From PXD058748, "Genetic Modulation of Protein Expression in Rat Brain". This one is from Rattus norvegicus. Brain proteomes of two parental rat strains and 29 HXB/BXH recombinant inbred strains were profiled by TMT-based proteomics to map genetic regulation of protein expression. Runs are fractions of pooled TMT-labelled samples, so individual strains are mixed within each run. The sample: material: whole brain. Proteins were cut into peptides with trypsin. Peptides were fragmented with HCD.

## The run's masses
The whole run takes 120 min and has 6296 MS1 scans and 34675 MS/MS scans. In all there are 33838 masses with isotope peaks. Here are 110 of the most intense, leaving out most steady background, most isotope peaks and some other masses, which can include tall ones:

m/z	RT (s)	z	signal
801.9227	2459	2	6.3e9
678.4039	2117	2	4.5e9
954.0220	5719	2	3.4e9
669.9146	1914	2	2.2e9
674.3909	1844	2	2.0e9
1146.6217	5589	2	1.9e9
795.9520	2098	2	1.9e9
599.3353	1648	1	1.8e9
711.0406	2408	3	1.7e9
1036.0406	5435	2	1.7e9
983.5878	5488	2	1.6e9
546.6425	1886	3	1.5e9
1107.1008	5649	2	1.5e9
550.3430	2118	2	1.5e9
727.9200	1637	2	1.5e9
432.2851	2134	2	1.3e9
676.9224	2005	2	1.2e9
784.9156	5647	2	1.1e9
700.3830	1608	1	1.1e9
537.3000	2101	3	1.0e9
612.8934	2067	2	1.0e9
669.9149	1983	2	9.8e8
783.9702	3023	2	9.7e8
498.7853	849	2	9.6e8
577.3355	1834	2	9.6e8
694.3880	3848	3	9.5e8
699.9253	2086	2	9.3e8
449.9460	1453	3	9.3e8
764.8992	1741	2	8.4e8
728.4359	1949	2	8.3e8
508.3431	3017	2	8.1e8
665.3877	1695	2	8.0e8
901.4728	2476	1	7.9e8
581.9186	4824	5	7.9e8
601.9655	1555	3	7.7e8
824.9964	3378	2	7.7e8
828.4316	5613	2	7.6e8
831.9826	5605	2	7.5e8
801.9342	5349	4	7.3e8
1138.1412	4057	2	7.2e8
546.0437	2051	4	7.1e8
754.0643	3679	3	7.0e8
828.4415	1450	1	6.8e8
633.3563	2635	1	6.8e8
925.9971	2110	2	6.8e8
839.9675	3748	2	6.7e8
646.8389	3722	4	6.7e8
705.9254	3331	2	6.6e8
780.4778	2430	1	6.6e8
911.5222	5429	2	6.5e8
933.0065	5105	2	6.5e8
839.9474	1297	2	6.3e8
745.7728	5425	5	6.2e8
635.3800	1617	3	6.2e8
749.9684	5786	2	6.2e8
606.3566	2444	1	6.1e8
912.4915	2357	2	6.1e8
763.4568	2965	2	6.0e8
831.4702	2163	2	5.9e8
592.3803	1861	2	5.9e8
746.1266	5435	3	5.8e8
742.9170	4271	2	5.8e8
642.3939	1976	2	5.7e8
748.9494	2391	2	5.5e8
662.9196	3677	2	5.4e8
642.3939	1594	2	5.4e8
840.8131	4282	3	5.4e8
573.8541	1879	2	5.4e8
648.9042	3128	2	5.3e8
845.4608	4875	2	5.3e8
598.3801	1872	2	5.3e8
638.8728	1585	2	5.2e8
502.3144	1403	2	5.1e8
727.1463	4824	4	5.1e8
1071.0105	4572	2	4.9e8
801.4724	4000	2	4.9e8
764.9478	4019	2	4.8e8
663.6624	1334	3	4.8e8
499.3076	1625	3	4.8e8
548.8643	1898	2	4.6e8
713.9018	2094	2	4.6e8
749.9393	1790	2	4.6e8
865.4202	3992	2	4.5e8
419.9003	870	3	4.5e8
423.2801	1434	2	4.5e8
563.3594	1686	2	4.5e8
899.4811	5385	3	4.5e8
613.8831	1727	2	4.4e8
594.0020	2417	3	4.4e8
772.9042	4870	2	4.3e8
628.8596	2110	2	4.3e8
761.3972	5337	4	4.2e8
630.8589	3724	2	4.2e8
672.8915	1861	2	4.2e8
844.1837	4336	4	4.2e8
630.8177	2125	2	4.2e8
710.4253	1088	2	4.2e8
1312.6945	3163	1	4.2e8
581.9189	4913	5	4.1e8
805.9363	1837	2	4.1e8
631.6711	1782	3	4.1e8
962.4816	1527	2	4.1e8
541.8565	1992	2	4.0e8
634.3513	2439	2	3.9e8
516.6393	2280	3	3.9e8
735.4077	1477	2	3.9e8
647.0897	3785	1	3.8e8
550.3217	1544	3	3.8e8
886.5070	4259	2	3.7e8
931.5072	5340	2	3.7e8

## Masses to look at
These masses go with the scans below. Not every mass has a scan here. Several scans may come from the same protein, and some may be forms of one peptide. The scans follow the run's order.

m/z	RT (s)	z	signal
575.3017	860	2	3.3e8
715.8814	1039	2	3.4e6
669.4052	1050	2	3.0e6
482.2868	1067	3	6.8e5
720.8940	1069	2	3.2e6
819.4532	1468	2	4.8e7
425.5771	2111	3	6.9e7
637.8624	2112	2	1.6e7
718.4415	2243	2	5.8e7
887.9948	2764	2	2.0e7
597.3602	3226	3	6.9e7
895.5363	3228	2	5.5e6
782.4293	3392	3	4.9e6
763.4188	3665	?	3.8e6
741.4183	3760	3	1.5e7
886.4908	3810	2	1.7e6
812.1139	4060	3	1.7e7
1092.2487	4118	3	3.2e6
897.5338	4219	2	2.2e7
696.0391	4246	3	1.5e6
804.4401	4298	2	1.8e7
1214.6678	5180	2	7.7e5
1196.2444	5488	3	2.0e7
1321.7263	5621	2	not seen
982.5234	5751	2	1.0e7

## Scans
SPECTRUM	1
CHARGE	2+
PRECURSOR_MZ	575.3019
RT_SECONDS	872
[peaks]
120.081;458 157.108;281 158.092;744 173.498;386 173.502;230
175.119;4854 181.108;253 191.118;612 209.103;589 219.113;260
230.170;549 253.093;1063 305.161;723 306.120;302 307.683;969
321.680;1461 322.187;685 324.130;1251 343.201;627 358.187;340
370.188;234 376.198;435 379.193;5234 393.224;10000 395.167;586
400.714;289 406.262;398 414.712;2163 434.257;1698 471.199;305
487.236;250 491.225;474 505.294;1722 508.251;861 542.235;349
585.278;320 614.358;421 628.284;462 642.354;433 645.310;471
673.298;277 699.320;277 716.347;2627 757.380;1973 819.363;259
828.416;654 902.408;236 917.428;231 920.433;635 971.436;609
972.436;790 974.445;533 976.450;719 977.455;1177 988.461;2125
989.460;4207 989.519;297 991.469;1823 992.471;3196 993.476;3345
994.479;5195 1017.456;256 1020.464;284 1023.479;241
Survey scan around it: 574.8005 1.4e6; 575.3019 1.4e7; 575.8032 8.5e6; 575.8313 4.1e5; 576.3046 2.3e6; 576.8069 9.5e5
Candidate sequences:
- [+304.2071]-EAHDAFR	0.99
Peaks accounted for: 120.081 is imm F | 157.108 is y(1)-H2O | 158.092 is y(1)-NH3 | 175.119 is y(1) | 181.108 is int. AH-CO | 191.118 is int. AF-CO | 209.103 is int. AH | 219.113 is int. AF | 253.093 is int. HD | 305.161 is y(2)-NH3 | 322.187 is y(2) | 324.130 is int. AHD | 370.188 is b(4)-H2O++ | 376.198 is y(3)-NH3 | 379.193 is b(4)++ | 393.224 is y(3) | 395.167 is int. AHDA | 406.262 is a(1) | 414.712 is b(5)++ | 434.257 is b(1) | 471.199 is int. HDAF | 491.225 is y(4)-NH3 | 505.294 is b(2) | 508.251 is y(4) | 614.358 is a(3) | 628.284 is y(5)-NH3 | 642.354 is b(3) | 645.310 is y(5) | 699.320 is y(6)-NH3 | 716.347 is y(6) | 757.380 is b(4) | 828.416 is b(5)

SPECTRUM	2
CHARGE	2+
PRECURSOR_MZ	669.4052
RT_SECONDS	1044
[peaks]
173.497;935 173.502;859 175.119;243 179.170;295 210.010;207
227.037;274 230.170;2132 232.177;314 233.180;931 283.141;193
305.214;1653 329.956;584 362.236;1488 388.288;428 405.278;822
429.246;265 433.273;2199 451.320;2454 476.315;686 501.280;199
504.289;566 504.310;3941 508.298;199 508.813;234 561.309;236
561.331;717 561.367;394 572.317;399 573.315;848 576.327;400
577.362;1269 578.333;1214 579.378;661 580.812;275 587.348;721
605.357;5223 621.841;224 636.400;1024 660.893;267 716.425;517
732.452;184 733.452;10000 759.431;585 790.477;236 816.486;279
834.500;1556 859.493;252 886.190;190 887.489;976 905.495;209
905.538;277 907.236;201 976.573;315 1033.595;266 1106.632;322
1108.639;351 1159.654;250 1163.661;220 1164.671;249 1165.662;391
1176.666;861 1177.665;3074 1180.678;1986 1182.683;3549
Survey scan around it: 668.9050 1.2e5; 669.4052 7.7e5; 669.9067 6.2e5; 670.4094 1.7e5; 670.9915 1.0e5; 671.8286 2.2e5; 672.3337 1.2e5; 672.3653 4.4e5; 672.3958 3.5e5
Candidate sequences:
- [+304.2071]-GAATPGQK[+304.2071]	0.99
Peaks accounted for: 283.141 is int. PGQ | 305.214 is whole tag | 362.236 is b(1) | 405.278 is a(2) | 433.273 is b(2) | 451.320 is y(1) | 476.315 is a(3) | 504.310 is b(3) | 561.367 is y(2)-H2O | 577.362 is a(4) | 579.378 is y(2) | 587.348 is b(4)-H2O | 605.357 is b(4) | 636.400 is y(3) | 660.893 is parent-NH3++ | 716.425 is y(4)-NH3 | 733.452 is y(4) | 759.431 is b(6) | 816.486 is y(5)-H2O | 834.500 is y(5) | 859.493 is a(7) | 887.489 is b(7) | 905.538 is y(6) | 976.573 is y(7)

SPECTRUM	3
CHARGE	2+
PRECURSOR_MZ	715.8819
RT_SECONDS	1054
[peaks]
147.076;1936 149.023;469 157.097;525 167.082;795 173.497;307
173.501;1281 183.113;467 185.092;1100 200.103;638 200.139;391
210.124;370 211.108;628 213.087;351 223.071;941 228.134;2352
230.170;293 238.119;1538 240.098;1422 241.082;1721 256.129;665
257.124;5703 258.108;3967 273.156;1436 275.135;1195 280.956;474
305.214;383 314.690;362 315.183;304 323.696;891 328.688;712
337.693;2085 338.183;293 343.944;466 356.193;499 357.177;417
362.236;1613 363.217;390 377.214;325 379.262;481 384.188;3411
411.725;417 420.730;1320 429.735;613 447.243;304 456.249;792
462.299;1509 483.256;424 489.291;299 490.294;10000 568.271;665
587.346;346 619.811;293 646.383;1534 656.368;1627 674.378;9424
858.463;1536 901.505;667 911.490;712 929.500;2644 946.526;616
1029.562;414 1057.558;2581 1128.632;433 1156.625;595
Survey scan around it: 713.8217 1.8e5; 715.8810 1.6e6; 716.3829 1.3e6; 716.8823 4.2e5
Candidate sequences:
- [+304.2071]-GQPSPSAQVQQ	0.99
Peaks accounted for: 147.076 is y(1) | 157.097 is int. PS-CO | 167.082 is int. PS-H2O | 185.092 is int. PS | 200.103 is int. AQ | 200.139 is int. QV-CO | 228.134 is int. QV | 238.119 is int. PSA-H2O | 256.129 is int. PSA | 257.124 is y(2)-H2O | 258.108 is y(2)-NH3 | 275.135 is y(2) | 305.214 is whole tag | 356.193 is y(3)-H2O | 357.177 is y(3)-NH3 | 362.236 is b(1) | 384.188 is int. PSAQ | 462.299 is a(2) | 483.256 is int. PSAQV | 490.294 is b(2) | 568.271 is int. PSPSAQ | 587.346 is b(3) | 646.383 is a(4) | 656.368 is b(4)-H2O | 674.378 is b(4) | 858.463 is b(6) | 901.505 is a(7) | 911.490 is b(7)-H2O | 929.500 is b(7) | 1029.562 is a(8) | 1057.558 is b(8) | 1128.632 is a(9) | 1156.625 is b(9)

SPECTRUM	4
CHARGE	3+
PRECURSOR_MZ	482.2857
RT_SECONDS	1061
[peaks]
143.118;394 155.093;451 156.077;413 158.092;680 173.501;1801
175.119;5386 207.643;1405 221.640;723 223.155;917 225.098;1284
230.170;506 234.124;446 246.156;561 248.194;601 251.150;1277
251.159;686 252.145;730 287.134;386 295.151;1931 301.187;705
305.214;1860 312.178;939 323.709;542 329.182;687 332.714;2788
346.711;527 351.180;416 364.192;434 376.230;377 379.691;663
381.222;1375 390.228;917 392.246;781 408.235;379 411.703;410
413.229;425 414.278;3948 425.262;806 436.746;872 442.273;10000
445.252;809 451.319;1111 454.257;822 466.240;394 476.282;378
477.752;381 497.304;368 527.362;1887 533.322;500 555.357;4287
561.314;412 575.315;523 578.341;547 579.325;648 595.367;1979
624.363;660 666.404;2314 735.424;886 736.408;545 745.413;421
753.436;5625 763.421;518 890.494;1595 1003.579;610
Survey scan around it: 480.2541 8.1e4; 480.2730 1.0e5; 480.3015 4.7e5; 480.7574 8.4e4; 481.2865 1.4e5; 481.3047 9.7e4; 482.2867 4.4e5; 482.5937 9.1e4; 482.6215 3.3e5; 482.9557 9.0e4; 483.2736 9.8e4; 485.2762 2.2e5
Candidate sequences:
- [+304.2071]-HLHSAGIIHR	0.99
Peaks accounted for: 158.092 is y(1)-NH3 | 175.119 is y(1) | 221.640 is b(1)++ | 223.155 is int. LH-CO | 225.098 is int. HS | 251.150 is int. LH | 295.151 is y(2)-NH3 | 305.214 is whole tag | 312.178 is y(2) | 329.182 is int. SAGI | 346.711 is b(3)++ | 381.222 is b(4)-H2O++ | 390.228 is b(4)++ | 408.235 is y(3)-NH3 | 414.278 is a(1) | 425.262 is y(3) | 436.746 is y(8)-H2O++ | 442.273 is b(1) | 445.252 is b(6)-H2O++ | 454.257 is b(6)++ | 476.282 is parent-H2O+++ | 527.362 is a(2) | 555.357 is b(2) | 578.341 is y(5)-NH3 | 595.367 is y(5) | 666.404 is y(6) | 735.424 is y(7)-H2O | 736.408 is y(7)-NH3 | 753.436 is y(7) | 890.494 is y(8) | 1003.579 is y(9)

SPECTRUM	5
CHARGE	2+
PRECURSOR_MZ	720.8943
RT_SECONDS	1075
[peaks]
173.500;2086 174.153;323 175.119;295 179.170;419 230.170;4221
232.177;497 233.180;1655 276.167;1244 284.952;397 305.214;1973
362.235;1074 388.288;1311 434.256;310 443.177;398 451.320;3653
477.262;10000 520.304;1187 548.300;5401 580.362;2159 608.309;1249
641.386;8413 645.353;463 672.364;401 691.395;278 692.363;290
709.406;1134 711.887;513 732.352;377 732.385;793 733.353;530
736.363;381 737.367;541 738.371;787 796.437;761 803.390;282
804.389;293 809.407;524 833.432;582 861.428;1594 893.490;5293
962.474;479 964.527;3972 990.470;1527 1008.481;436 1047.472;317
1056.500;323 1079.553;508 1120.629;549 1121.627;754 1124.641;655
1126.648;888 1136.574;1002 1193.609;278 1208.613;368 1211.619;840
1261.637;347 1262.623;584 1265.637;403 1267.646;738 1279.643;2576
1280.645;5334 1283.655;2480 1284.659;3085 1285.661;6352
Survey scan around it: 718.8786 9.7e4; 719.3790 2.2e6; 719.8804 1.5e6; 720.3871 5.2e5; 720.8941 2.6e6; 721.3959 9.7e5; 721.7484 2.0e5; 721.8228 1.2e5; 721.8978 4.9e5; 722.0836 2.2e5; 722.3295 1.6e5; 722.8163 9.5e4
Candidate sequences:
- [+304.2071]-GDAPSEEK[+304.2071]	0.99
Peaks accounted for: 305.214 is whole tag | 362.235 is b(1) | 443.177 is int. PSEE | 451.320 is y(1) | 477.262 is b(2) | 520.304 is a(3) | 548.300 is b(3) | 580.362 is y(2) | 645.353 is b(4) | 691.395 is y(3)-H2O | 709.406 is y(3) | 711.887 is parent-H2O++ | 732.385 is b(5) | 796.437 is y(4) | 833.432 is a(6) | 861.428 is b(6) | 893.490 is y(5) | 962.474 is a(7) | 964.527 is y(6) | 990.470 is b(7) | 1079.553 is y(7)

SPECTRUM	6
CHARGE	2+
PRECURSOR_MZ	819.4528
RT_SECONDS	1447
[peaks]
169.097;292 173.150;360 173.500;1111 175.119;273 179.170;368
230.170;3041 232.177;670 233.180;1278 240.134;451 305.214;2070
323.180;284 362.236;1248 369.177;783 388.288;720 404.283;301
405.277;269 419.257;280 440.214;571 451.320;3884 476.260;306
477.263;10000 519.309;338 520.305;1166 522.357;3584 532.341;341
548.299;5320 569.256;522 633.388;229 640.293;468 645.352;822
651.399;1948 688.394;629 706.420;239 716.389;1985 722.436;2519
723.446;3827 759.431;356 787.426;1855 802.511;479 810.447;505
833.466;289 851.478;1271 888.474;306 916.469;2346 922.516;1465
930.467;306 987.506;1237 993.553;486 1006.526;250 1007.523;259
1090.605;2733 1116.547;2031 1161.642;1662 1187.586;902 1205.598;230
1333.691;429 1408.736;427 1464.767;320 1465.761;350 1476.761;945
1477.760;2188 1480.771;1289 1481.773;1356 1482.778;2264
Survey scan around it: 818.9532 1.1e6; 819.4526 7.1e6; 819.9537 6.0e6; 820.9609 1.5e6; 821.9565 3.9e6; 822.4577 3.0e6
Candidate sequences:
- [+304.2071]-GDAPAAEAEAK[+304.2071]	0.99
Peaks accounted for: 169.097 is int. AP | 240.134 is int. APA | 305.214 is whole tag | 362.236 is b(1) | 369.177 is int. PAAE | 440.214 is int. PAAEA | 451.320 is y(1) | 477.263 is b(2) | 520.305 is a(3) | 522.357 is y(2) | 548.299 is b(3) | 569.256 is int. PAAEAE | 633.388 is y(3)-H2O | 645.352 is b(4) | 651.399 is y(3) | 688.394 is a(5) | 716.389 is b(5) | 722.436 is y(4) | 759.431 is a(6) | 787.426 is b(6) | 810.447 is parent-H2O++ | 833.466 is y(5)-H2O | 851.478 is y(5) | 888.474 is a(7) | 916.469 is b(7) | 922.516 is y(6) | 987.506 is b(8) | 993.553 is y(7) | 1090.605 is y(8) | 1116.547 is b(9) | 1161.642 is y(9) | 1187.586 is b(10)

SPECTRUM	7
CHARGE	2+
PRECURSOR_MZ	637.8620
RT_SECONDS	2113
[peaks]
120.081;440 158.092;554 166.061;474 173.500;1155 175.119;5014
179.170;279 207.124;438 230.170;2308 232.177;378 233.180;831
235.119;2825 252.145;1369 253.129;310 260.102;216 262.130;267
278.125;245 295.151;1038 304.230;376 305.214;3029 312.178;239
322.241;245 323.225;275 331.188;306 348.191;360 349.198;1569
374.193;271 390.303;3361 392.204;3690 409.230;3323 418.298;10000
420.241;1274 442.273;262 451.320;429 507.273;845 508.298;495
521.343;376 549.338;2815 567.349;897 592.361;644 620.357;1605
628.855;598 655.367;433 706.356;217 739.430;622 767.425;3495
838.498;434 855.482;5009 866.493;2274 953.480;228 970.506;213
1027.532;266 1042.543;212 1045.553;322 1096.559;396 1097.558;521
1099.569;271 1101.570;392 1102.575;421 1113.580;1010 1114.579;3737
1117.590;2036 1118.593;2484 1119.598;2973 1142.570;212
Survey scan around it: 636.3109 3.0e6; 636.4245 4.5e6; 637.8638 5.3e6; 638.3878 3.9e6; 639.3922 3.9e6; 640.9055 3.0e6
Candidate sequences:
- [+304.2071]-DSLFVPHR	0.99
Peaks accounted for: 120.081 is imm F | 158.092 is y(1)-NH3 | 175.119 is y(1) | 295.151 is y(2)-NH3 | 305.214 is whole tag | 312.178 is y(2) | 348.191 is int. SLF | 392.204 is y(3)-NH3 | 409.230 is y(3) | 420.241 is b(1) | 507.273 is b(2) | 508.298 is y(4) | 592.361 is a(3) | 620.357 is b(3) | 628.855 is parent-H2O++ | 655.367 is y(5) | 739.430 is a(4) | 767.425 is b(4) | 838.498 is a(5) | 855.482 is y(7) | 866.493 is b(5)

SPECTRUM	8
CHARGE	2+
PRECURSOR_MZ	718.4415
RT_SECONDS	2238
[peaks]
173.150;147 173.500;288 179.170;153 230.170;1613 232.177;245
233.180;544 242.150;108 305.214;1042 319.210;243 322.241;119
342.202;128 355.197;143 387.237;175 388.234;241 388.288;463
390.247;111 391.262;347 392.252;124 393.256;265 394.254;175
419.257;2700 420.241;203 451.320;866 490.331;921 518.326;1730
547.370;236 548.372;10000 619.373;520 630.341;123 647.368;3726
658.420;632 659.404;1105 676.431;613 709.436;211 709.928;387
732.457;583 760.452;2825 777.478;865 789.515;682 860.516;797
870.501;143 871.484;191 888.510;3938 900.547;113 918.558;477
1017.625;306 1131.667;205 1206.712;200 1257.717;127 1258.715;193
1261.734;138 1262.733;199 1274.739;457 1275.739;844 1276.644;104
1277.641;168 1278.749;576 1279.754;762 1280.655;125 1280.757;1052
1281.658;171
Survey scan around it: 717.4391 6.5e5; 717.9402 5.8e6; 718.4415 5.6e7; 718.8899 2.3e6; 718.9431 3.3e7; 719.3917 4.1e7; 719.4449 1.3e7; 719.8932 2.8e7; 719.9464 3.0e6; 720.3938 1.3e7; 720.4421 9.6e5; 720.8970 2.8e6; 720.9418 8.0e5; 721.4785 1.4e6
Candidate sequences:
- [+304.2071]-NVELQPK[+304.2071]	0.99
Peaks accounted for: 242.150 is int. LQ | 305.214 is whole tag | 342.202 is int. VEL | 391.262 is a(1) | 419.257 is b(1) | 451.320 is y(1) | 490.331 is a(2) | 518.326 is b(2) | 548.372 is y(2) | 619.373 is a(3) | 630.341 is b(3)-NH3 | 647.368 is b(3) | 658.420 is y(3)-H2O | 659.404 is y(3)-NH3 | 676.431 is y(3) | 709.436 is parent-H2O++ | 709.928 is parent-NH3++ | 732.457 is a(4) | 760.452 is b(4) | 789.515 is y(4) | 860.516 is a(5) | 870.501 is b(5)-H2O | 871.484 is b(5)-NH3 | 888.510 is b(5) | 900.547 is y(5)-H2O | 918.558 is y(5) | 1017.625 is y(6)

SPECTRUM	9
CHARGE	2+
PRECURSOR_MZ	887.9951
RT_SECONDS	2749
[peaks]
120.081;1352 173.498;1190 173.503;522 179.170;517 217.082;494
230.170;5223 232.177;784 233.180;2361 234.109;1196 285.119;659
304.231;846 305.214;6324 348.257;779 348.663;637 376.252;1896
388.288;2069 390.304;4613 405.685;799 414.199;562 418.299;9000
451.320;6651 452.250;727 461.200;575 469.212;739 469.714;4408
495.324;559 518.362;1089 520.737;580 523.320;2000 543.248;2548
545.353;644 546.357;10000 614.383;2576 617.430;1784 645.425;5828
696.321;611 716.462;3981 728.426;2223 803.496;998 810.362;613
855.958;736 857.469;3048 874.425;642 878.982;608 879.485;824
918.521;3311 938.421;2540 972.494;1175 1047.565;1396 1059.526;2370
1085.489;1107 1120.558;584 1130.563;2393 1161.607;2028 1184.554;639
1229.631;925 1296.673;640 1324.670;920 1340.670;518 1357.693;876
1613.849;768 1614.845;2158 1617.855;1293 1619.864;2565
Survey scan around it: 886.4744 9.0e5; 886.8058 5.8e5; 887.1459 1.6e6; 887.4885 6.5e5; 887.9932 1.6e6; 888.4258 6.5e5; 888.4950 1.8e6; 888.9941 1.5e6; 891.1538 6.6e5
Candidate sequences:
- [+304.2071]-LQVASDENYK[+304.2071]	0.99
Peaks accounted for: 305.214 is whole tag | 390.304 is a(1) | 418.299 is b(1) | 451.320 is y(1) | 518.362 is a(2) | 546.357 is b(2) | 614.383 is y(2) | 617.430 is a(3) | 645.425 is b(3) | 716.462 is b(4) | 728.426 is y(3) | 803.496 is b(5) | 857.469 is y(4) | 878.982 is parent-H2O++ | 879.485 is parent-NH3++ | 918.521 is b(6) | 972.494 is y(5) | 1047.565 is b(7) | 1059.526 is y(6) | 1130.563 is y(7) | 1161.607 is b(8) | 1229.631 is y(8) | 1296.673 is a(9) | 1324.670 is b(9) | 1340.670 is y(9)-NH3 | 1357.693 is y(9)

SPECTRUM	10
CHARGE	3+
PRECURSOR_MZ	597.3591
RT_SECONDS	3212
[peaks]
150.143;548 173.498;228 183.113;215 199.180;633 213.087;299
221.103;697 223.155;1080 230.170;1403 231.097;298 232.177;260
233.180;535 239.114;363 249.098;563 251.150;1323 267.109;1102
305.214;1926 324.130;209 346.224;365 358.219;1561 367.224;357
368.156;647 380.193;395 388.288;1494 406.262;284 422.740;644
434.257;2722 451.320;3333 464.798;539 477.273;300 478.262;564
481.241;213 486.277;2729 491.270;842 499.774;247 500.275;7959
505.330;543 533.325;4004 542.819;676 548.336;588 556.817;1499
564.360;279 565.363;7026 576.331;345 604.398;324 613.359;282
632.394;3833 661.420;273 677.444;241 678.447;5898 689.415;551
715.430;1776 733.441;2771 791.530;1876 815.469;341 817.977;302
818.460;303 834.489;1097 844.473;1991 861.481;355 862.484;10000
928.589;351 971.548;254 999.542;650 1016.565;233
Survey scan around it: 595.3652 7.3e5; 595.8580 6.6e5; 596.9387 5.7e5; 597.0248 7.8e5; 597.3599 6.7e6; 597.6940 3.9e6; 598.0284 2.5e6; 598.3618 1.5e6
Candidate sequences:
- [+304.2071]-EVVTEHLINK[+304.2071]	0.99
Peaks accounted for: 213.087 is int. TE-H2O | 223.155 is int. HL-CO | 231.097 is int. TE | 239.114 is int. EH-CO | 249.098 is int. EH-H2O | 251.150 is int. HL | 267.109 is int. EH | 305.214 is whole tag | 368.156 is int. TEH | 380.193 is int. EHL | 406.262 is a(1) | 434.257 is b(1) | 451.320 is y(1) | 464.798 is y(5)++ | 481.241 is int. TEHL | 491.270 is b(6)-H2O++ | 500.275 is b(6)++ | 505.330 is a(2) | 533.325 is b(2) | 548.336 is y(2)-NH3 | 556.817 is b(7)++ | 565.363 is y(2) | 604.398 is a(3) | 613.359 is b(8)++ | 632.394 is b(3) | 661.420 is y(3)-NH3 | 678.447 is y(3) | 715.430 is b(4)-H2O | 733.441 is b(4) | 791.530 is y(4) | 834.489 is a(5) | 844.473 is b(5)-H2O | 862.484 is b(5) | 928.589 is y(5) | 971.548 is a(6) | 999.542 is b(6)

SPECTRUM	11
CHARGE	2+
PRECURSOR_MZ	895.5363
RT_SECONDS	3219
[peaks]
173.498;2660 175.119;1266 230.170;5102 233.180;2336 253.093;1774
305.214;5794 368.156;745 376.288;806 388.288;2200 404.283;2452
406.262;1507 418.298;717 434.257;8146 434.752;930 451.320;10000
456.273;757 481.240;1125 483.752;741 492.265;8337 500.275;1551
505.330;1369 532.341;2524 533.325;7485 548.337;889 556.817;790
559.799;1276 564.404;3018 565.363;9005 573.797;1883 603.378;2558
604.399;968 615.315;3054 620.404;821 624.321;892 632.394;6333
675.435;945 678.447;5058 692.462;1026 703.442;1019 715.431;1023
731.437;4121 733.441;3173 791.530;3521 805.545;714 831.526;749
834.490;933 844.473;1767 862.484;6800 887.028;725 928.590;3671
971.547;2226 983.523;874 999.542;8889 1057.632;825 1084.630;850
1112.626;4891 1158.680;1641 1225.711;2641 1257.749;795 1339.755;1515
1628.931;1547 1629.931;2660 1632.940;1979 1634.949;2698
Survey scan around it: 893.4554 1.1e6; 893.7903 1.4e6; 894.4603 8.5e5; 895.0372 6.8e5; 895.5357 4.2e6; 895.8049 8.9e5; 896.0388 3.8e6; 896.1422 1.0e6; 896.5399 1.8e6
Same neutral mass as scan 10, in a different charge state and at about the same time. The peaks in common include that scan's b(6), b(6)++, b(7)++, y(1), y(2), y(3), y(4) and y(5).
Candidate sequences:
- [+304.2071]-EVVTEHLINK[+304.2071]	0.99
Peaks accounted for: 305.214 is whole tag | 368.156 is int. TEH | 406.262 is a(1) | 434.257 is b(1) | 451.320 is y(1) | 481.240 is int. TEHL | 500.275 is b(6)++ | 505.330 is a(2) | 533.325 is b(2) | 548.337 is y(2)-NH3 | 556.817 is b(7)++ | 565.363 is y(2) | 604.399 is a(3) | 632.394 is b(3) | 678.447 is y(3) | 715.431 is b(4)-H2O | 733.441 is b(4) | 791.530 is y(4) | 834.490 is a(5) | 844.473 is b(5)-H2O | 862.484 is b(5) | 887.028 is parent-NH3++ | 928.590 is y(5) | 971.547 is a(6) | 999.542 is b(6) | 1057.632 is y(6) | 1084.630 is a(7) | 1112.626 is b(7) | 1158.680 is y(7) | 1225.711 is b(8) | 1257.749 is y(8) | 1339.755 is b(9)
Probable co-eluting peptide: [+304.2071]-VQAQHDYTATDTDELQLK[+304.2071] (3+), giving 532.341 is b(2) | 564.404 is y(2) | 603.378 is b(3) | 692.462 is y(3) | 731.437 is b(4) | 805.545 is y(4) | 983.523 is b(6)

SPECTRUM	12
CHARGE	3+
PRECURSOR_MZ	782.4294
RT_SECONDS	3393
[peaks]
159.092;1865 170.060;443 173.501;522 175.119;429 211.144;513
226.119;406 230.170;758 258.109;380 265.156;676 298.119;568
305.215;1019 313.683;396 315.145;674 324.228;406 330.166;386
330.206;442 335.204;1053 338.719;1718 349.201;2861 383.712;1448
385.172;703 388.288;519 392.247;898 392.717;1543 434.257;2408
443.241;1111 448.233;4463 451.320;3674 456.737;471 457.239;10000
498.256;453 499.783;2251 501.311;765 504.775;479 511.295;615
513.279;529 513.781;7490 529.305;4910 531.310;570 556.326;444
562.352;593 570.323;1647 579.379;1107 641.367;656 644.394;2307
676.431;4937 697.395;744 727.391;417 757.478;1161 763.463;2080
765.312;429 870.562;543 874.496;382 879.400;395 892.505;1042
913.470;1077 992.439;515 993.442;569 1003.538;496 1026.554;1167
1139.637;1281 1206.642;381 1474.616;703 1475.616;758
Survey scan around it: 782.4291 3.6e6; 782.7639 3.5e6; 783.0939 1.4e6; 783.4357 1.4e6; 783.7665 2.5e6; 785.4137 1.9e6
Candidate sequences:
- [+304.2071]-SHPASELLWQESPQK[+304.2071]	0.99
Peaks accounted for: 159.092 is imm W | 226.119 is int. PQ | 258.109 is int. QE | 265.156 is b(2)++ | 305.215 is whole tag | 313.683 is b(3)++ | 315.145 is int. WQ | 330.166 is int. SEL | 330.206 is y(3)-NH3++ | 338.719 is y(3)++ | 349.201 is b(4)++ | 383.712 is b(5)-H2O++ | 385.172 is int. PASE | 392.247 is b(1) | 392.717 is b(5)++ | 448.233 is b(6)-H2O++ | 451.320 is y(1) | 457.239 is b(6)++ | 498.256 is int. PASEL | 501.311 is a(2) | 504.775 is b(7)-H2O++ | 511.295 is b(2)-H2O | 513.781 is b(7)++ | 529.305 is b(2) | 562.352 is y(2)-NH3 | 570.323 is b(8)++ | 579.379 is y(2) | 676.431 is y(3) | 697.395 is b(4) | 727.391 is b(10)++ | 763.463 is y(4) | 874.496 is y(5)-H2O | 892.505 is y(5) | 913.470 is b(6) | 1003.538 is y(6)-NH3 | 1026.554 is b(7) | 1139.637 is b(8) | 1206.642 is y(7)
Probable co-eluting peptide: [+304.2071]-EPIILPC[+57.0215]SHNLC[+57.0215]QAC[+57.0215]AR (3+), giving 175.119 is y(1) | 531.310 is b(2) | 644.394 is b(3) | 757.478 is b(4) | 765.312 is y(6) | 870.562 is b(5) | 992.439 is y(8)

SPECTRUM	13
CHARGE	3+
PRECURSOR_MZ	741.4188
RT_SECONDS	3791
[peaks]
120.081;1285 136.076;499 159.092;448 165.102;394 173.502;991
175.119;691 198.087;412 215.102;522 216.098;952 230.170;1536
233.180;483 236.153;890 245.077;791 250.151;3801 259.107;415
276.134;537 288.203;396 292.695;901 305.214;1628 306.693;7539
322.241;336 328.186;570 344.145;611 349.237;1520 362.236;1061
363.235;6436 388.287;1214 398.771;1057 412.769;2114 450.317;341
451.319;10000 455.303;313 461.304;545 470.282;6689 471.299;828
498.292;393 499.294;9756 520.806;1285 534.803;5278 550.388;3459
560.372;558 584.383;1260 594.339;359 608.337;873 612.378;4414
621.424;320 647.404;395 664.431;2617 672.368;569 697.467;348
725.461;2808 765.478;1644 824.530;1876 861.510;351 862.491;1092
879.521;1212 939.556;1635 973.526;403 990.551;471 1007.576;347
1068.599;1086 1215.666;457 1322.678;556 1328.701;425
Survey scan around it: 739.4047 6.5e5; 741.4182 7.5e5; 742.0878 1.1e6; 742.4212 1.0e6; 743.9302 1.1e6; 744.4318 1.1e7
Candidate sequences:
- [+304.2071]-GHILVDEFQNTNVK[+304.2071]	0.99
Peaks accounted for: 120.081 is imm F | 198.087 is int. NT-H2O | 215.102 is int. VD | 216.098 is int. NT | 245.077 is int. DE | 250.151 is b(2)++ | 276.134 is int. FQ | 305.214 is whole tag | 306.693 is b(3)++ | 328.186 is int. LVD | 344.145 is int. VDE | 362.236 is b(1) | 363.235 is b(4)++ | 412.769 is b(5)++ | 451.319 is y(1) | 470.282 is b(6)++ | 471.299 is a(2) | 499.294 is b(2) | 534.803 is b(7)++ | 550.388 is y(2) | 584.383 is a(3) | 608.337 is b(8)++ | 612.378 is b(3) | 647.404 is y(3)-NH3 | 664.431 is y(3) | 672.368 is b(9)++ | 697.467 is a(4) | 725.461 is b(4) | 765.478 is y(4) | 824.530 is b(5) | 861.510 is y(5)-H2O | 879.521 is y(5) | 939.556 is b(6) | 990.551 is y(6)-NH3 | 1007.576 is y(6) | 1068.599 is b(7) | 1215.666 is b(8)

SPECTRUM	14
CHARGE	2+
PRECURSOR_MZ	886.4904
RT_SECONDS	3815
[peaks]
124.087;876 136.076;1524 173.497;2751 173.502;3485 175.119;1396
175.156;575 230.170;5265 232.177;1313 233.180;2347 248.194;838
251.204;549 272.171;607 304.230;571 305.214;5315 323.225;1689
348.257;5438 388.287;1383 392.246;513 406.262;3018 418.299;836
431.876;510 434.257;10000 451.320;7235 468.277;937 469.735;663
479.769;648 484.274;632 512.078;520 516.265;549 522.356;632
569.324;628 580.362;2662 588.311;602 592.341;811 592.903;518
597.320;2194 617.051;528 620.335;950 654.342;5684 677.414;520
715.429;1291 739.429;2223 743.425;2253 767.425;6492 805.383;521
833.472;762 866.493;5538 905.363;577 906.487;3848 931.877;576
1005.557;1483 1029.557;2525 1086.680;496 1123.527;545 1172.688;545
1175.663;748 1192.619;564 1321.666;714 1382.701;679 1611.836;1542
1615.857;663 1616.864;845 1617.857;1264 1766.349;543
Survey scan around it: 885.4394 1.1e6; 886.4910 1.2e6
Candidate sequences:
- [+304.2071]-EYGIVYYEK[+304.2071]	0.99
Peaks accounted for: 136.076 is imm Y | 305.214 is whole tag | 406.262 is a(1) | 434.257 is b(1) | 451.320 is y(1) | 569.324 is a(2) | 580.362 is y(2) | 597.320 is b(2) | 654.342 is b(3) | 739.429 is a(4) | 743.425 is y(3) | 767.425 is b(4) | 866.493 is b(5) | 906.487 is y(4) | 1005.557 is y(5) | 1029.557 is b(6) | 1175.663 is y(7) | 1192.619 is b(7) | 1321.666 is b(8)

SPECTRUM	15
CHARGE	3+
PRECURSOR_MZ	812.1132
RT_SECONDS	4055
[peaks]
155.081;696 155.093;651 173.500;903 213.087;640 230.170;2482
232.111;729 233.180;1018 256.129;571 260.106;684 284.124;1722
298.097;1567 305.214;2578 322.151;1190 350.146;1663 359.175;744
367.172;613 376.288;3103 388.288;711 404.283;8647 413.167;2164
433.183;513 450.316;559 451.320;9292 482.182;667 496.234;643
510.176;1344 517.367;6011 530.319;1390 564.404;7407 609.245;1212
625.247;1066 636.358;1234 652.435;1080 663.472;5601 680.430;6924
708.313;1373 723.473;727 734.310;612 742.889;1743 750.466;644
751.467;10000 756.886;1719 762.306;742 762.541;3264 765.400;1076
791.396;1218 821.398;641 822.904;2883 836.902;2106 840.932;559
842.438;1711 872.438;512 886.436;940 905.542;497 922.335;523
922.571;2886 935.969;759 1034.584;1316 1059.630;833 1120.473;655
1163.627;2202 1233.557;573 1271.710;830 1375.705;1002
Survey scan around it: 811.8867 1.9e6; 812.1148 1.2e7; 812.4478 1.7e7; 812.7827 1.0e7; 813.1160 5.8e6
Candidate sequences:
- [+304.2071]-VLYAPGEEPDHC[+57.0215]VVIK[+304.2071]	0.99
Peaks accounted for: 155.081 is int. PG | 213.087 is int. PD | 232.111 is int. C[+57.0215]V-CO | 260.106 is int. C[+57.0215]V | 284.124 is int. PGE | 298.097 is int. HC[+57.0215] | 305.214 is whole tag | 350.146 is int. PDH | 359.175 is int. C[+57.0215]VV | 376.288 is a(1) | 404.283 is b(1) | 413.167 is int. PGEE | 451.320 is y(1) | 496.234 is int. HC[+57.0215]VV | 510.176 is int. PDHC[+57.0215] | 517.367 is b(2) | 530.319 is y(6)++ | 564.404 is y(2) | 609.245 is int. PDHC[+57.0215]V | 625.247 is int. PGEEPD | 636.358 is y(8)++ | 652.435 is a(3) | 663.472 is y(3) | 680.430 is b(3) | 708.313 is int. PDHC[+57.0215]VV | 723.473 is a(4) | 751.467 is b(4) | 756.886 is b(11)++ | 762.541 is y(4) | 765.400 is y(10)++ | 836.902 is b(12)++ | 842.438 is y(12)++ | 886.436 is b(13)++ | 905.542 is b(6) | 922.571 is y(5) | 935.969 is b(14)++ | 1034.584 is b(7) | 1059.630 is y(6) | 1163.627 is b(8) | 1271.710 is y(8) | 1375.705 is b(10)

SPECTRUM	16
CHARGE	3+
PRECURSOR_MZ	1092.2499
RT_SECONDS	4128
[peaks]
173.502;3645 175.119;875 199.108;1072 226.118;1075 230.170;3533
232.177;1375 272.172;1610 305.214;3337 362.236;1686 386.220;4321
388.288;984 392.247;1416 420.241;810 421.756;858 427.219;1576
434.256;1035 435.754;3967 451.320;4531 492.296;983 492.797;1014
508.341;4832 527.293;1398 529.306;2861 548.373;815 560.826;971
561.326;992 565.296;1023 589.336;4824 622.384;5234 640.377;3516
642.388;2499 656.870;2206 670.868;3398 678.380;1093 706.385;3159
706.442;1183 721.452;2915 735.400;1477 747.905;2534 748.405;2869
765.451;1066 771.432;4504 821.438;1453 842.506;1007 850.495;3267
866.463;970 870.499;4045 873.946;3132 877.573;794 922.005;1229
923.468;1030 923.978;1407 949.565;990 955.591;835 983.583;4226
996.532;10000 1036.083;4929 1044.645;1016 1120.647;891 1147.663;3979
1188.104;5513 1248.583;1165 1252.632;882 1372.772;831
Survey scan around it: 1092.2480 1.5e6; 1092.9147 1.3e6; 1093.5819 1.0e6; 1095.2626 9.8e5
Candidate sequences:
- [+304.2071]-SHIEVIHGYATFADGPQPTVEVNGK[+304.2071]	0.99
Peaks accounted for: 199.108 is int. PT | 226.118 is int. PQ | 305.214 is whole tag | 386.220 is b(4)++ | 392.247 is b(1) | 427.219 is int. PTVE | 435.754 is b(5)++ | 451.320 is y(1) | 492.296 is b(6)++ | 492.797 is b(6)++ isotope | 508.341 is y(2) | 529.306 is b(2) | 560.826 is b(7)++ | 561.326 is b(7)++ isotope | 589.336 is b(8)++ | 622.384 is y(3) | 642.388 is b(3) | 670.868 is b(9)++ | 678.380 is y(10)-NH3++ | 706.385 is b(10)++ | 721.452 is y(4) | 747.905 is b(11)-H2O++ | 748.405 is b(11)-H2O++ isotope | 771.432 is b(4) | 821.438 is b(12)-H2O++ | 842.506 is a(5) | 850.495 is y(5) | 870.499 is b(5) | 923.468 is b(14)++ | 923.978 is y(15)-NH3++ | 949.565 is y(6) | 955.591 is a(6) | 983.583 is b(6) | 1120.647 is b(7) | 1147.663 is y(8) | 1372.772 is y(10)

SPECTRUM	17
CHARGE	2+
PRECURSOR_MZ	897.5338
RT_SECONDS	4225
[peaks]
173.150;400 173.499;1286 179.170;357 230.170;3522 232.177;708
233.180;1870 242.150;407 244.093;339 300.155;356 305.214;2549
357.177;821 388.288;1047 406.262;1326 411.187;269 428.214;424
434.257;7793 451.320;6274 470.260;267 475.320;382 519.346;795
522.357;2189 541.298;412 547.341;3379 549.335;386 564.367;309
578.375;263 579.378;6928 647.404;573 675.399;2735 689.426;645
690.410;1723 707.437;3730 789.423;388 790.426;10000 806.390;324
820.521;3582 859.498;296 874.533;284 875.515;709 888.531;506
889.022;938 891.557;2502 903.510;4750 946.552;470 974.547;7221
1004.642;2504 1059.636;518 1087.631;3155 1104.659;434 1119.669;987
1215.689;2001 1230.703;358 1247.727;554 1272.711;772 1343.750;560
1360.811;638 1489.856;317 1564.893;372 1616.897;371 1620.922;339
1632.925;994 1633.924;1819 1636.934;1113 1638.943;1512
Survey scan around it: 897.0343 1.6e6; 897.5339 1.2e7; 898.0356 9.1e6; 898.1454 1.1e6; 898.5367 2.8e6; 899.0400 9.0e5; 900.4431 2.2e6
Candidate sequences:
- [+304.2071]-ELQDLALQGAK[+304.2071]	0.99
Peaks accounted for: 242.150 is int. LQ | 244.093 is int. QD | 300.155 is int. DLA | 305.214 is whole tag | 357.177 is int. LQD | 406.262 is a(1) | 428.214 is int. QDLA | 434.257 is b(1) | 451.320 is y(1) | 470.260 is int. LQDL | 519.346 is a(2) | 522.357 is y(2) | 547.341 is b(2) | 579.378 is y(3) | 647.404 is a(3) | 675.399 is b(3) | 689.426 is y(4)-H2O | 690.410 is y(4)-NH3 | 707.437 is y(4) | 790.426 is b(4) | 820.521 is y(5) | 874.533 is y(6)-NH3 | 875.515 is a(5) | 888.531 is parent-H2O++ | 889.022 is parent-NH3++ | 891.557 is y(6) | 903.510 is b(5) | 946.552 is a(6) | 974.547 is b(6) | 1004.642 is y(7) | 1059.636 is a(7) | 1087.631 is b(7) | 1119.669 is y(8) | 1215.689 is b(8) | 1230.703 is y(9)-NH3 | 1247.727 is y(9) | 1272.711 is b(9) | 1343.750 is b(10) | 1360.811 is y(10)

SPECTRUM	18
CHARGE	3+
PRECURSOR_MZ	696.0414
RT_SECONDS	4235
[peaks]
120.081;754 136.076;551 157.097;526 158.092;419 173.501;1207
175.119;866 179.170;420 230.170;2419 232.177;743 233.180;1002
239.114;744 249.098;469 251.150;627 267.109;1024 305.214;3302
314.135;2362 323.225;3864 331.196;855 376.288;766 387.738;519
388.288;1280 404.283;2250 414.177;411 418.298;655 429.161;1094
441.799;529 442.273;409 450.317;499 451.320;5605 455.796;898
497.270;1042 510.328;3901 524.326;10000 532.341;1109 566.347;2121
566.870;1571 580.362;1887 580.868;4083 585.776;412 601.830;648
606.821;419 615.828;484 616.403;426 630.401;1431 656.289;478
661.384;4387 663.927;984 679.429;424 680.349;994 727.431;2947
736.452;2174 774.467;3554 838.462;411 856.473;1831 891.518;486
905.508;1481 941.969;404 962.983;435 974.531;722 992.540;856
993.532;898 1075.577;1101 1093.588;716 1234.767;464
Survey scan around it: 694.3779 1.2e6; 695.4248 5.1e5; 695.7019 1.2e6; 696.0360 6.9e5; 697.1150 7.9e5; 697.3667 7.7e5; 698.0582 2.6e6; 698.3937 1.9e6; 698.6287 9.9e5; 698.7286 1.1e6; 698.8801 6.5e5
Candidate sequences:
- [+304.2071]-VQELMSTHEFEK[+304.2071]	0.99
Peaks accounted for: 120.081 is imm F | 305.214 is whole tag | 376.288 is a(1) | 404.283 is b(1) | 414.177 is int. HEF | 451.320 is y(1) | 497.270 is y(5)++ | 532.341 is b(2) | 580.362 is y(2) | 606.821 is b(8)-H2O++ | 615.828 is b(8)++ | 661.384 is b(3) | 680.349 is b(9)++ | 727.431 is y(3) | 774.467 is b(4) | 838.462 is y(4)-H2O | 856.473 is y(4) | 905.508 is b(5) | 974.531 is b(6)-H2O | 992.540 is b(6) | 993.532 is y(5) | 1075.577 is b(7)-H2O | 1093.588 is b(7)

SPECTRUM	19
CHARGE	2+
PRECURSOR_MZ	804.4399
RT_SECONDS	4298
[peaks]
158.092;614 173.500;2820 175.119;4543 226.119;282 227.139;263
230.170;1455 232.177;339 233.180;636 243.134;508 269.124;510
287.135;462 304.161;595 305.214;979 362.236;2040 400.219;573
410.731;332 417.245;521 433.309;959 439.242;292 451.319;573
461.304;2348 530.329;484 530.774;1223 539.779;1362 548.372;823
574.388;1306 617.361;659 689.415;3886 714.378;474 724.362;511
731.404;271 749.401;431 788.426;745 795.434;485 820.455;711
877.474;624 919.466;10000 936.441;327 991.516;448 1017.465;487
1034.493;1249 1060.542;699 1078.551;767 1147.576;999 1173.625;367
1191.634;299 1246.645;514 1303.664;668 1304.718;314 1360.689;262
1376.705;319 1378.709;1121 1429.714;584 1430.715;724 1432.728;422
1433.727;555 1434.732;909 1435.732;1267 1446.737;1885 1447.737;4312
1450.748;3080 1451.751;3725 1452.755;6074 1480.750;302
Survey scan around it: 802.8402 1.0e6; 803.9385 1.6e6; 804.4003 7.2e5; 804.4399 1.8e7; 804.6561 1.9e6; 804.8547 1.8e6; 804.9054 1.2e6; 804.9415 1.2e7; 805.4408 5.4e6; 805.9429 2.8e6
Candidate sequences:
- [+304.2071]-GVIDMGNSLIER	0.99
Peaks accounted for: 158.092 is y(1)-NH3 | 175.119 is y(1) | 243.134 is int. IE | 287.135 is y(2)-NH3 | 304.161 is y(2) | 305.214 is whole tag | 362.236 is b(1) | 400.219 is y(3)-NH3 | 417.245 is y(3) | 433.309 is a(2) | 461.304 is b(2) | 530.329 is y(4) | 574.388 is b(3) | 617.361 is y(5) | 689.415 is b(4) | 714.378 is y(6)-NH3 | 731.404 is y(6) | 788.426 is y(7) | 795.434 is parent-H2O++ | 820.455 is b(5) | 877.474 is b(6) | 919.466 is y(8) | 991.516 is b(7) | 1017.465 is y(9)-NH3 | 1034.493 is y(9) | 1060.542 is b(8)-H2O | 1078.551 is b(8) | 1147.576 is y(10) | 1173.625 is b(9)-H2O | 1191.634 is b(9) | 1246.645 is y(11) | 1304.718 is b(10)

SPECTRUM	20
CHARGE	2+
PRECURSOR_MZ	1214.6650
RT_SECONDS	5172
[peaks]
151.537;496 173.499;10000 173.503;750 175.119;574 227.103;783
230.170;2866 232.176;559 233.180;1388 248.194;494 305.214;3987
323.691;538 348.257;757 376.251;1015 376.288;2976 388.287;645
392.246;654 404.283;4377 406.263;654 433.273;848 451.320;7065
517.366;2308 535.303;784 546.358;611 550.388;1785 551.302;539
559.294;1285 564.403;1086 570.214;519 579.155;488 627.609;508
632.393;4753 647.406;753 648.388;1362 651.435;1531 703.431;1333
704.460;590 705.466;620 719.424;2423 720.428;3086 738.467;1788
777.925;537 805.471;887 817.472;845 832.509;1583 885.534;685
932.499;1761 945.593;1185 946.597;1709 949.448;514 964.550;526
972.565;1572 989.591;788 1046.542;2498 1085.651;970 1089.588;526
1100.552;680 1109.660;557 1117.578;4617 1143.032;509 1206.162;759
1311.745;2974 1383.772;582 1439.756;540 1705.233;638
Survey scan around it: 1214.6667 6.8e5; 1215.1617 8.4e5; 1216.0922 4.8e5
Candidate sequences:
- [+304.2071]-VLDANDNAPEISFSTVK[+304.2071]	0.99
Peaks accounted for: 227.103 is int. PE | 305.214 is whole tag | 376.288 is a(1) | 404.283 is b(1) | 451.320 is y(1) | 517.366 is b(2) | 550.388 is y(2) | 632.393 is b(3) | 651.435 is y(3) | 703.431 is b(4) | 738.467 is y(4) | 817.472 is b(5) | 885.534 is y(5) | 932.499 is b(6) | 972.565 is y(6) | 1046.542 is b(7) | 1085.651 is y(7) | 1089.588 is a(8) | 1100.552 is b(8)-NH3 | 1117.578 is b(8) | 1311.745 is y(9)

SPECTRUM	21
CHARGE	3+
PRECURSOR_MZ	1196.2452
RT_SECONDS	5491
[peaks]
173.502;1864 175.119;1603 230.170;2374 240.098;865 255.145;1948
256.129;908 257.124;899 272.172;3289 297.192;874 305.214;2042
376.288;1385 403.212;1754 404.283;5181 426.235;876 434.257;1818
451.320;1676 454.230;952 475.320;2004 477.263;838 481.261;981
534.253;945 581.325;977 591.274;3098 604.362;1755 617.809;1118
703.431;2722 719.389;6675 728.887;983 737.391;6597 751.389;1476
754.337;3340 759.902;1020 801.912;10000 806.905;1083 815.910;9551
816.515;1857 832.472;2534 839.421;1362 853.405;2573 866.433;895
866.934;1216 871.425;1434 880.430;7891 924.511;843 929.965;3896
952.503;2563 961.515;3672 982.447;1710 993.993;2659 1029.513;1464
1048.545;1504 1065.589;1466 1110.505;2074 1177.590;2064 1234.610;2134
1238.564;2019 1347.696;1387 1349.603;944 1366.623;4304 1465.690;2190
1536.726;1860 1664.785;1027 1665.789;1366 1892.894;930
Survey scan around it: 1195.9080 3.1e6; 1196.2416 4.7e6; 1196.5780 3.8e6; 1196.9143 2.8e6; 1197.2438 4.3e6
Candidate sequences:
- [+304.2071]-VAEDLESEGLM[+15.9949]AEEVQAVQQQEVYGMMPR	0.90
Peaks accounted for: 175.119 is y(1) | 255.145 is y(2)-NH3 | 257.124 is int. QQ | 272.172 is y(2) | 305.214 is whole tag | 376.288 is a(1) | 403.212 is y(3) | 404.283 is b(1) | 475.320 is b(2) | 534.253 is y(4) | 591.274 is y(5) | 604.362 is b(3) | 719.389 is b(4) | 754.337 is y(6) | 832.472 is b(5) | 853.405 is y(7) | 961.515 is b(6) | 982.447 is y(8) | 1048.545 is b(7) | 1110.505 is y(9) | 1177.590 is b(8) | 1234.610 is b(9) | 1238.564 is y(10) | 1347.696 is b(10) | 1349.603 is y(11)-NH3 | 1366.623 is y(11) | 1465.690 is y(12) | 1536.726 is y(13) | 1664.785 is y(14) | 1665.789 is y(14) isotope | 1892.894 is y(16)

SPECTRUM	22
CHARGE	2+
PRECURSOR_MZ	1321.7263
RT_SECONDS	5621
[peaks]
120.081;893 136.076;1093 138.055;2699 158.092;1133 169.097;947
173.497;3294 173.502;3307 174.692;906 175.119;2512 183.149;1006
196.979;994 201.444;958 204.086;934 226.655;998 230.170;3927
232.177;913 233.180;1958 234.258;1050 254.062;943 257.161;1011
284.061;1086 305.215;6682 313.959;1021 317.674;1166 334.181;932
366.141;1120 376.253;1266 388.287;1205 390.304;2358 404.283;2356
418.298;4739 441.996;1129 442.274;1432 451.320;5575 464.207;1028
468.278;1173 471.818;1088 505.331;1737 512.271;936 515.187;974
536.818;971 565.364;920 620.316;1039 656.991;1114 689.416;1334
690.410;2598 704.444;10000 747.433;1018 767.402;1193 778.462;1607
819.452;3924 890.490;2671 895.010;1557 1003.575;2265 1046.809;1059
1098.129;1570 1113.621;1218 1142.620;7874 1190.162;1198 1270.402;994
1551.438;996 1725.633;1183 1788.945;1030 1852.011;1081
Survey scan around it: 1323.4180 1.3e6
Candidate sequences:
- [+304.2071]-ISGQEAIQQLQPPEDGLFLVR	0.90
Peaks accounted for: 120.081 is imm F | 158.092 is y(1)-NH3 | 175.119 is y(1) | 257.161 is y(2)-NH3 | 305.215 is whole tag | 390.304 is a(1) | 418.298 is b(1) | 505.331 is b(2) | 690.410 is b(4) | 704.444 is y(6) | 819.452 is b(5) | 890.490 is b(6) | 1003.575 is b(7) | 1113.621 is b(8)-H2O | 1142.620 is y(10)

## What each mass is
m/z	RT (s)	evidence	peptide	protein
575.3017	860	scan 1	[+304.2071]-EAHDAFR	Sptan1
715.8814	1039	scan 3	[+304.2071]-GQPSPSAQVQQ	Mapk10
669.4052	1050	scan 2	[+304.2071]-GAATPGQK[+304.2071]	Mapt
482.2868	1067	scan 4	[+304.2071]-HLHSAGIIHR	Mapk10 (or a close relative)
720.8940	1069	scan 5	[+304.2071]-GDAPSEEK[+304.2071]	Gap43
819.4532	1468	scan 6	[+304.2071]-GDAPAAEAEAK[+304.2071]	Gap43
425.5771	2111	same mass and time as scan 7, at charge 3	[+304.2071]-DSLFVPHR	Scn2a (or a close relative)
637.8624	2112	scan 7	[+304.2071]-DSLFVPHR	Scn2a (or a close relative)
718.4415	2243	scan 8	[+304.2071]-NVELQPK[+304.2071]	Scn2a (or a close relative)
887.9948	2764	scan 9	[+304.2071]-LQVASDENYK[+304.2071]	Sptan1
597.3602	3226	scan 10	[+304.2071]-EVVTEHLINK[+304.2071]	Cul3
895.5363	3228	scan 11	[+304.2071]-EVVTEHLINK[+304.2071]	Cul3
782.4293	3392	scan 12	[+304.2071]-SHPASELLWQESPQK[+304.2071]	Mapt
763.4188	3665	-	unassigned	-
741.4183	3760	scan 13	[+304.2071]-GHILVDEFQNTNVK[+304.2071]	Gsr
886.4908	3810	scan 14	[+304.2071]-EYGIVYYEK[+304.2071]	Pik3c3
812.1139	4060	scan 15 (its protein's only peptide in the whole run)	[+304.2071]-VLYAPGEEPDHC[+57.0215]VVIK[+304.2071]	Isyna1 (rests on one peptide)
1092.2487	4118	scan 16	[+304.2071]-SHIEVIHGYATFADGPQPTVEVNGK[+304.2071]	Gsr
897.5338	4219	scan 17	[+304.2071]-ELQDLALQGAK[+304.2071]	Chga
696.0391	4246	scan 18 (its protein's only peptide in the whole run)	[+304.2071]-VQELMSTHEFEK[+304.2071]	Mtus2 (rests on one peptide)
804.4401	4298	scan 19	[+304.2071]-GVIDMGNSLIER	Sptan1
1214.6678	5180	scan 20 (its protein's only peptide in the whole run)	[+304.2071]-VLDANDNAPEISFSTVK[+304.2071]	Pcdh10 (rests on one peptide)
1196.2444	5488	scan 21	[+304.2071]-VAEDLESEGLM[+15.9949]AEEVQAVQQQEVYGMMPR	Sptan1
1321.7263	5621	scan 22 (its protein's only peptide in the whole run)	[+304.2071]-ISGQEAIQQLQPPEDGLFLVR	Matk (rests on one peptide)
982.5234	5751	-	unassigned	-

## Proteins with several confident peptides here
- Scans 1, 9, 19 and 21: 4 peptides of Spectrin alpha chain, non-erythrocytic 1 (Sptan1, P16086). These scans cover residues 64-73, 1153-1181, 1608-1619 and 2131-2137 of its 2472 residues.
- Scans 2 and 12: 2 peptides of Microtubule-associated protein tau (Mapt, P19332). These scans cover residues 180-194 and 467-474 of its 752 residues.
- Scans 3 and 4: 2 peptides of Stress-activated protein kinase JNK (Mapk10, A0A0U1RRP0). These scans cover residues 179-188 and 412-422 of its 422 residues. 1 of the peptides could also come from a close relative.
- Scans 5 and 6: 2 peptides of Neuromodulin (Gap43, P07936). These scans cover residues 57-67 and 106-113 of its 226 residues.
- Scans 7 and 8: 2 peptides of Sodium channel protein type 2 subunit alpha (Scn2a, P04775). These scans cover residues 609-616 and 1436-1442 of its 2005 residues. Each could also come from a close relative.
- Scans 13 and 16: 2 peptides of Glutathione reductase (Gsr, A0A8I6A0A3). These scans cover residues 145-169 and 335-348 of its 502 residues.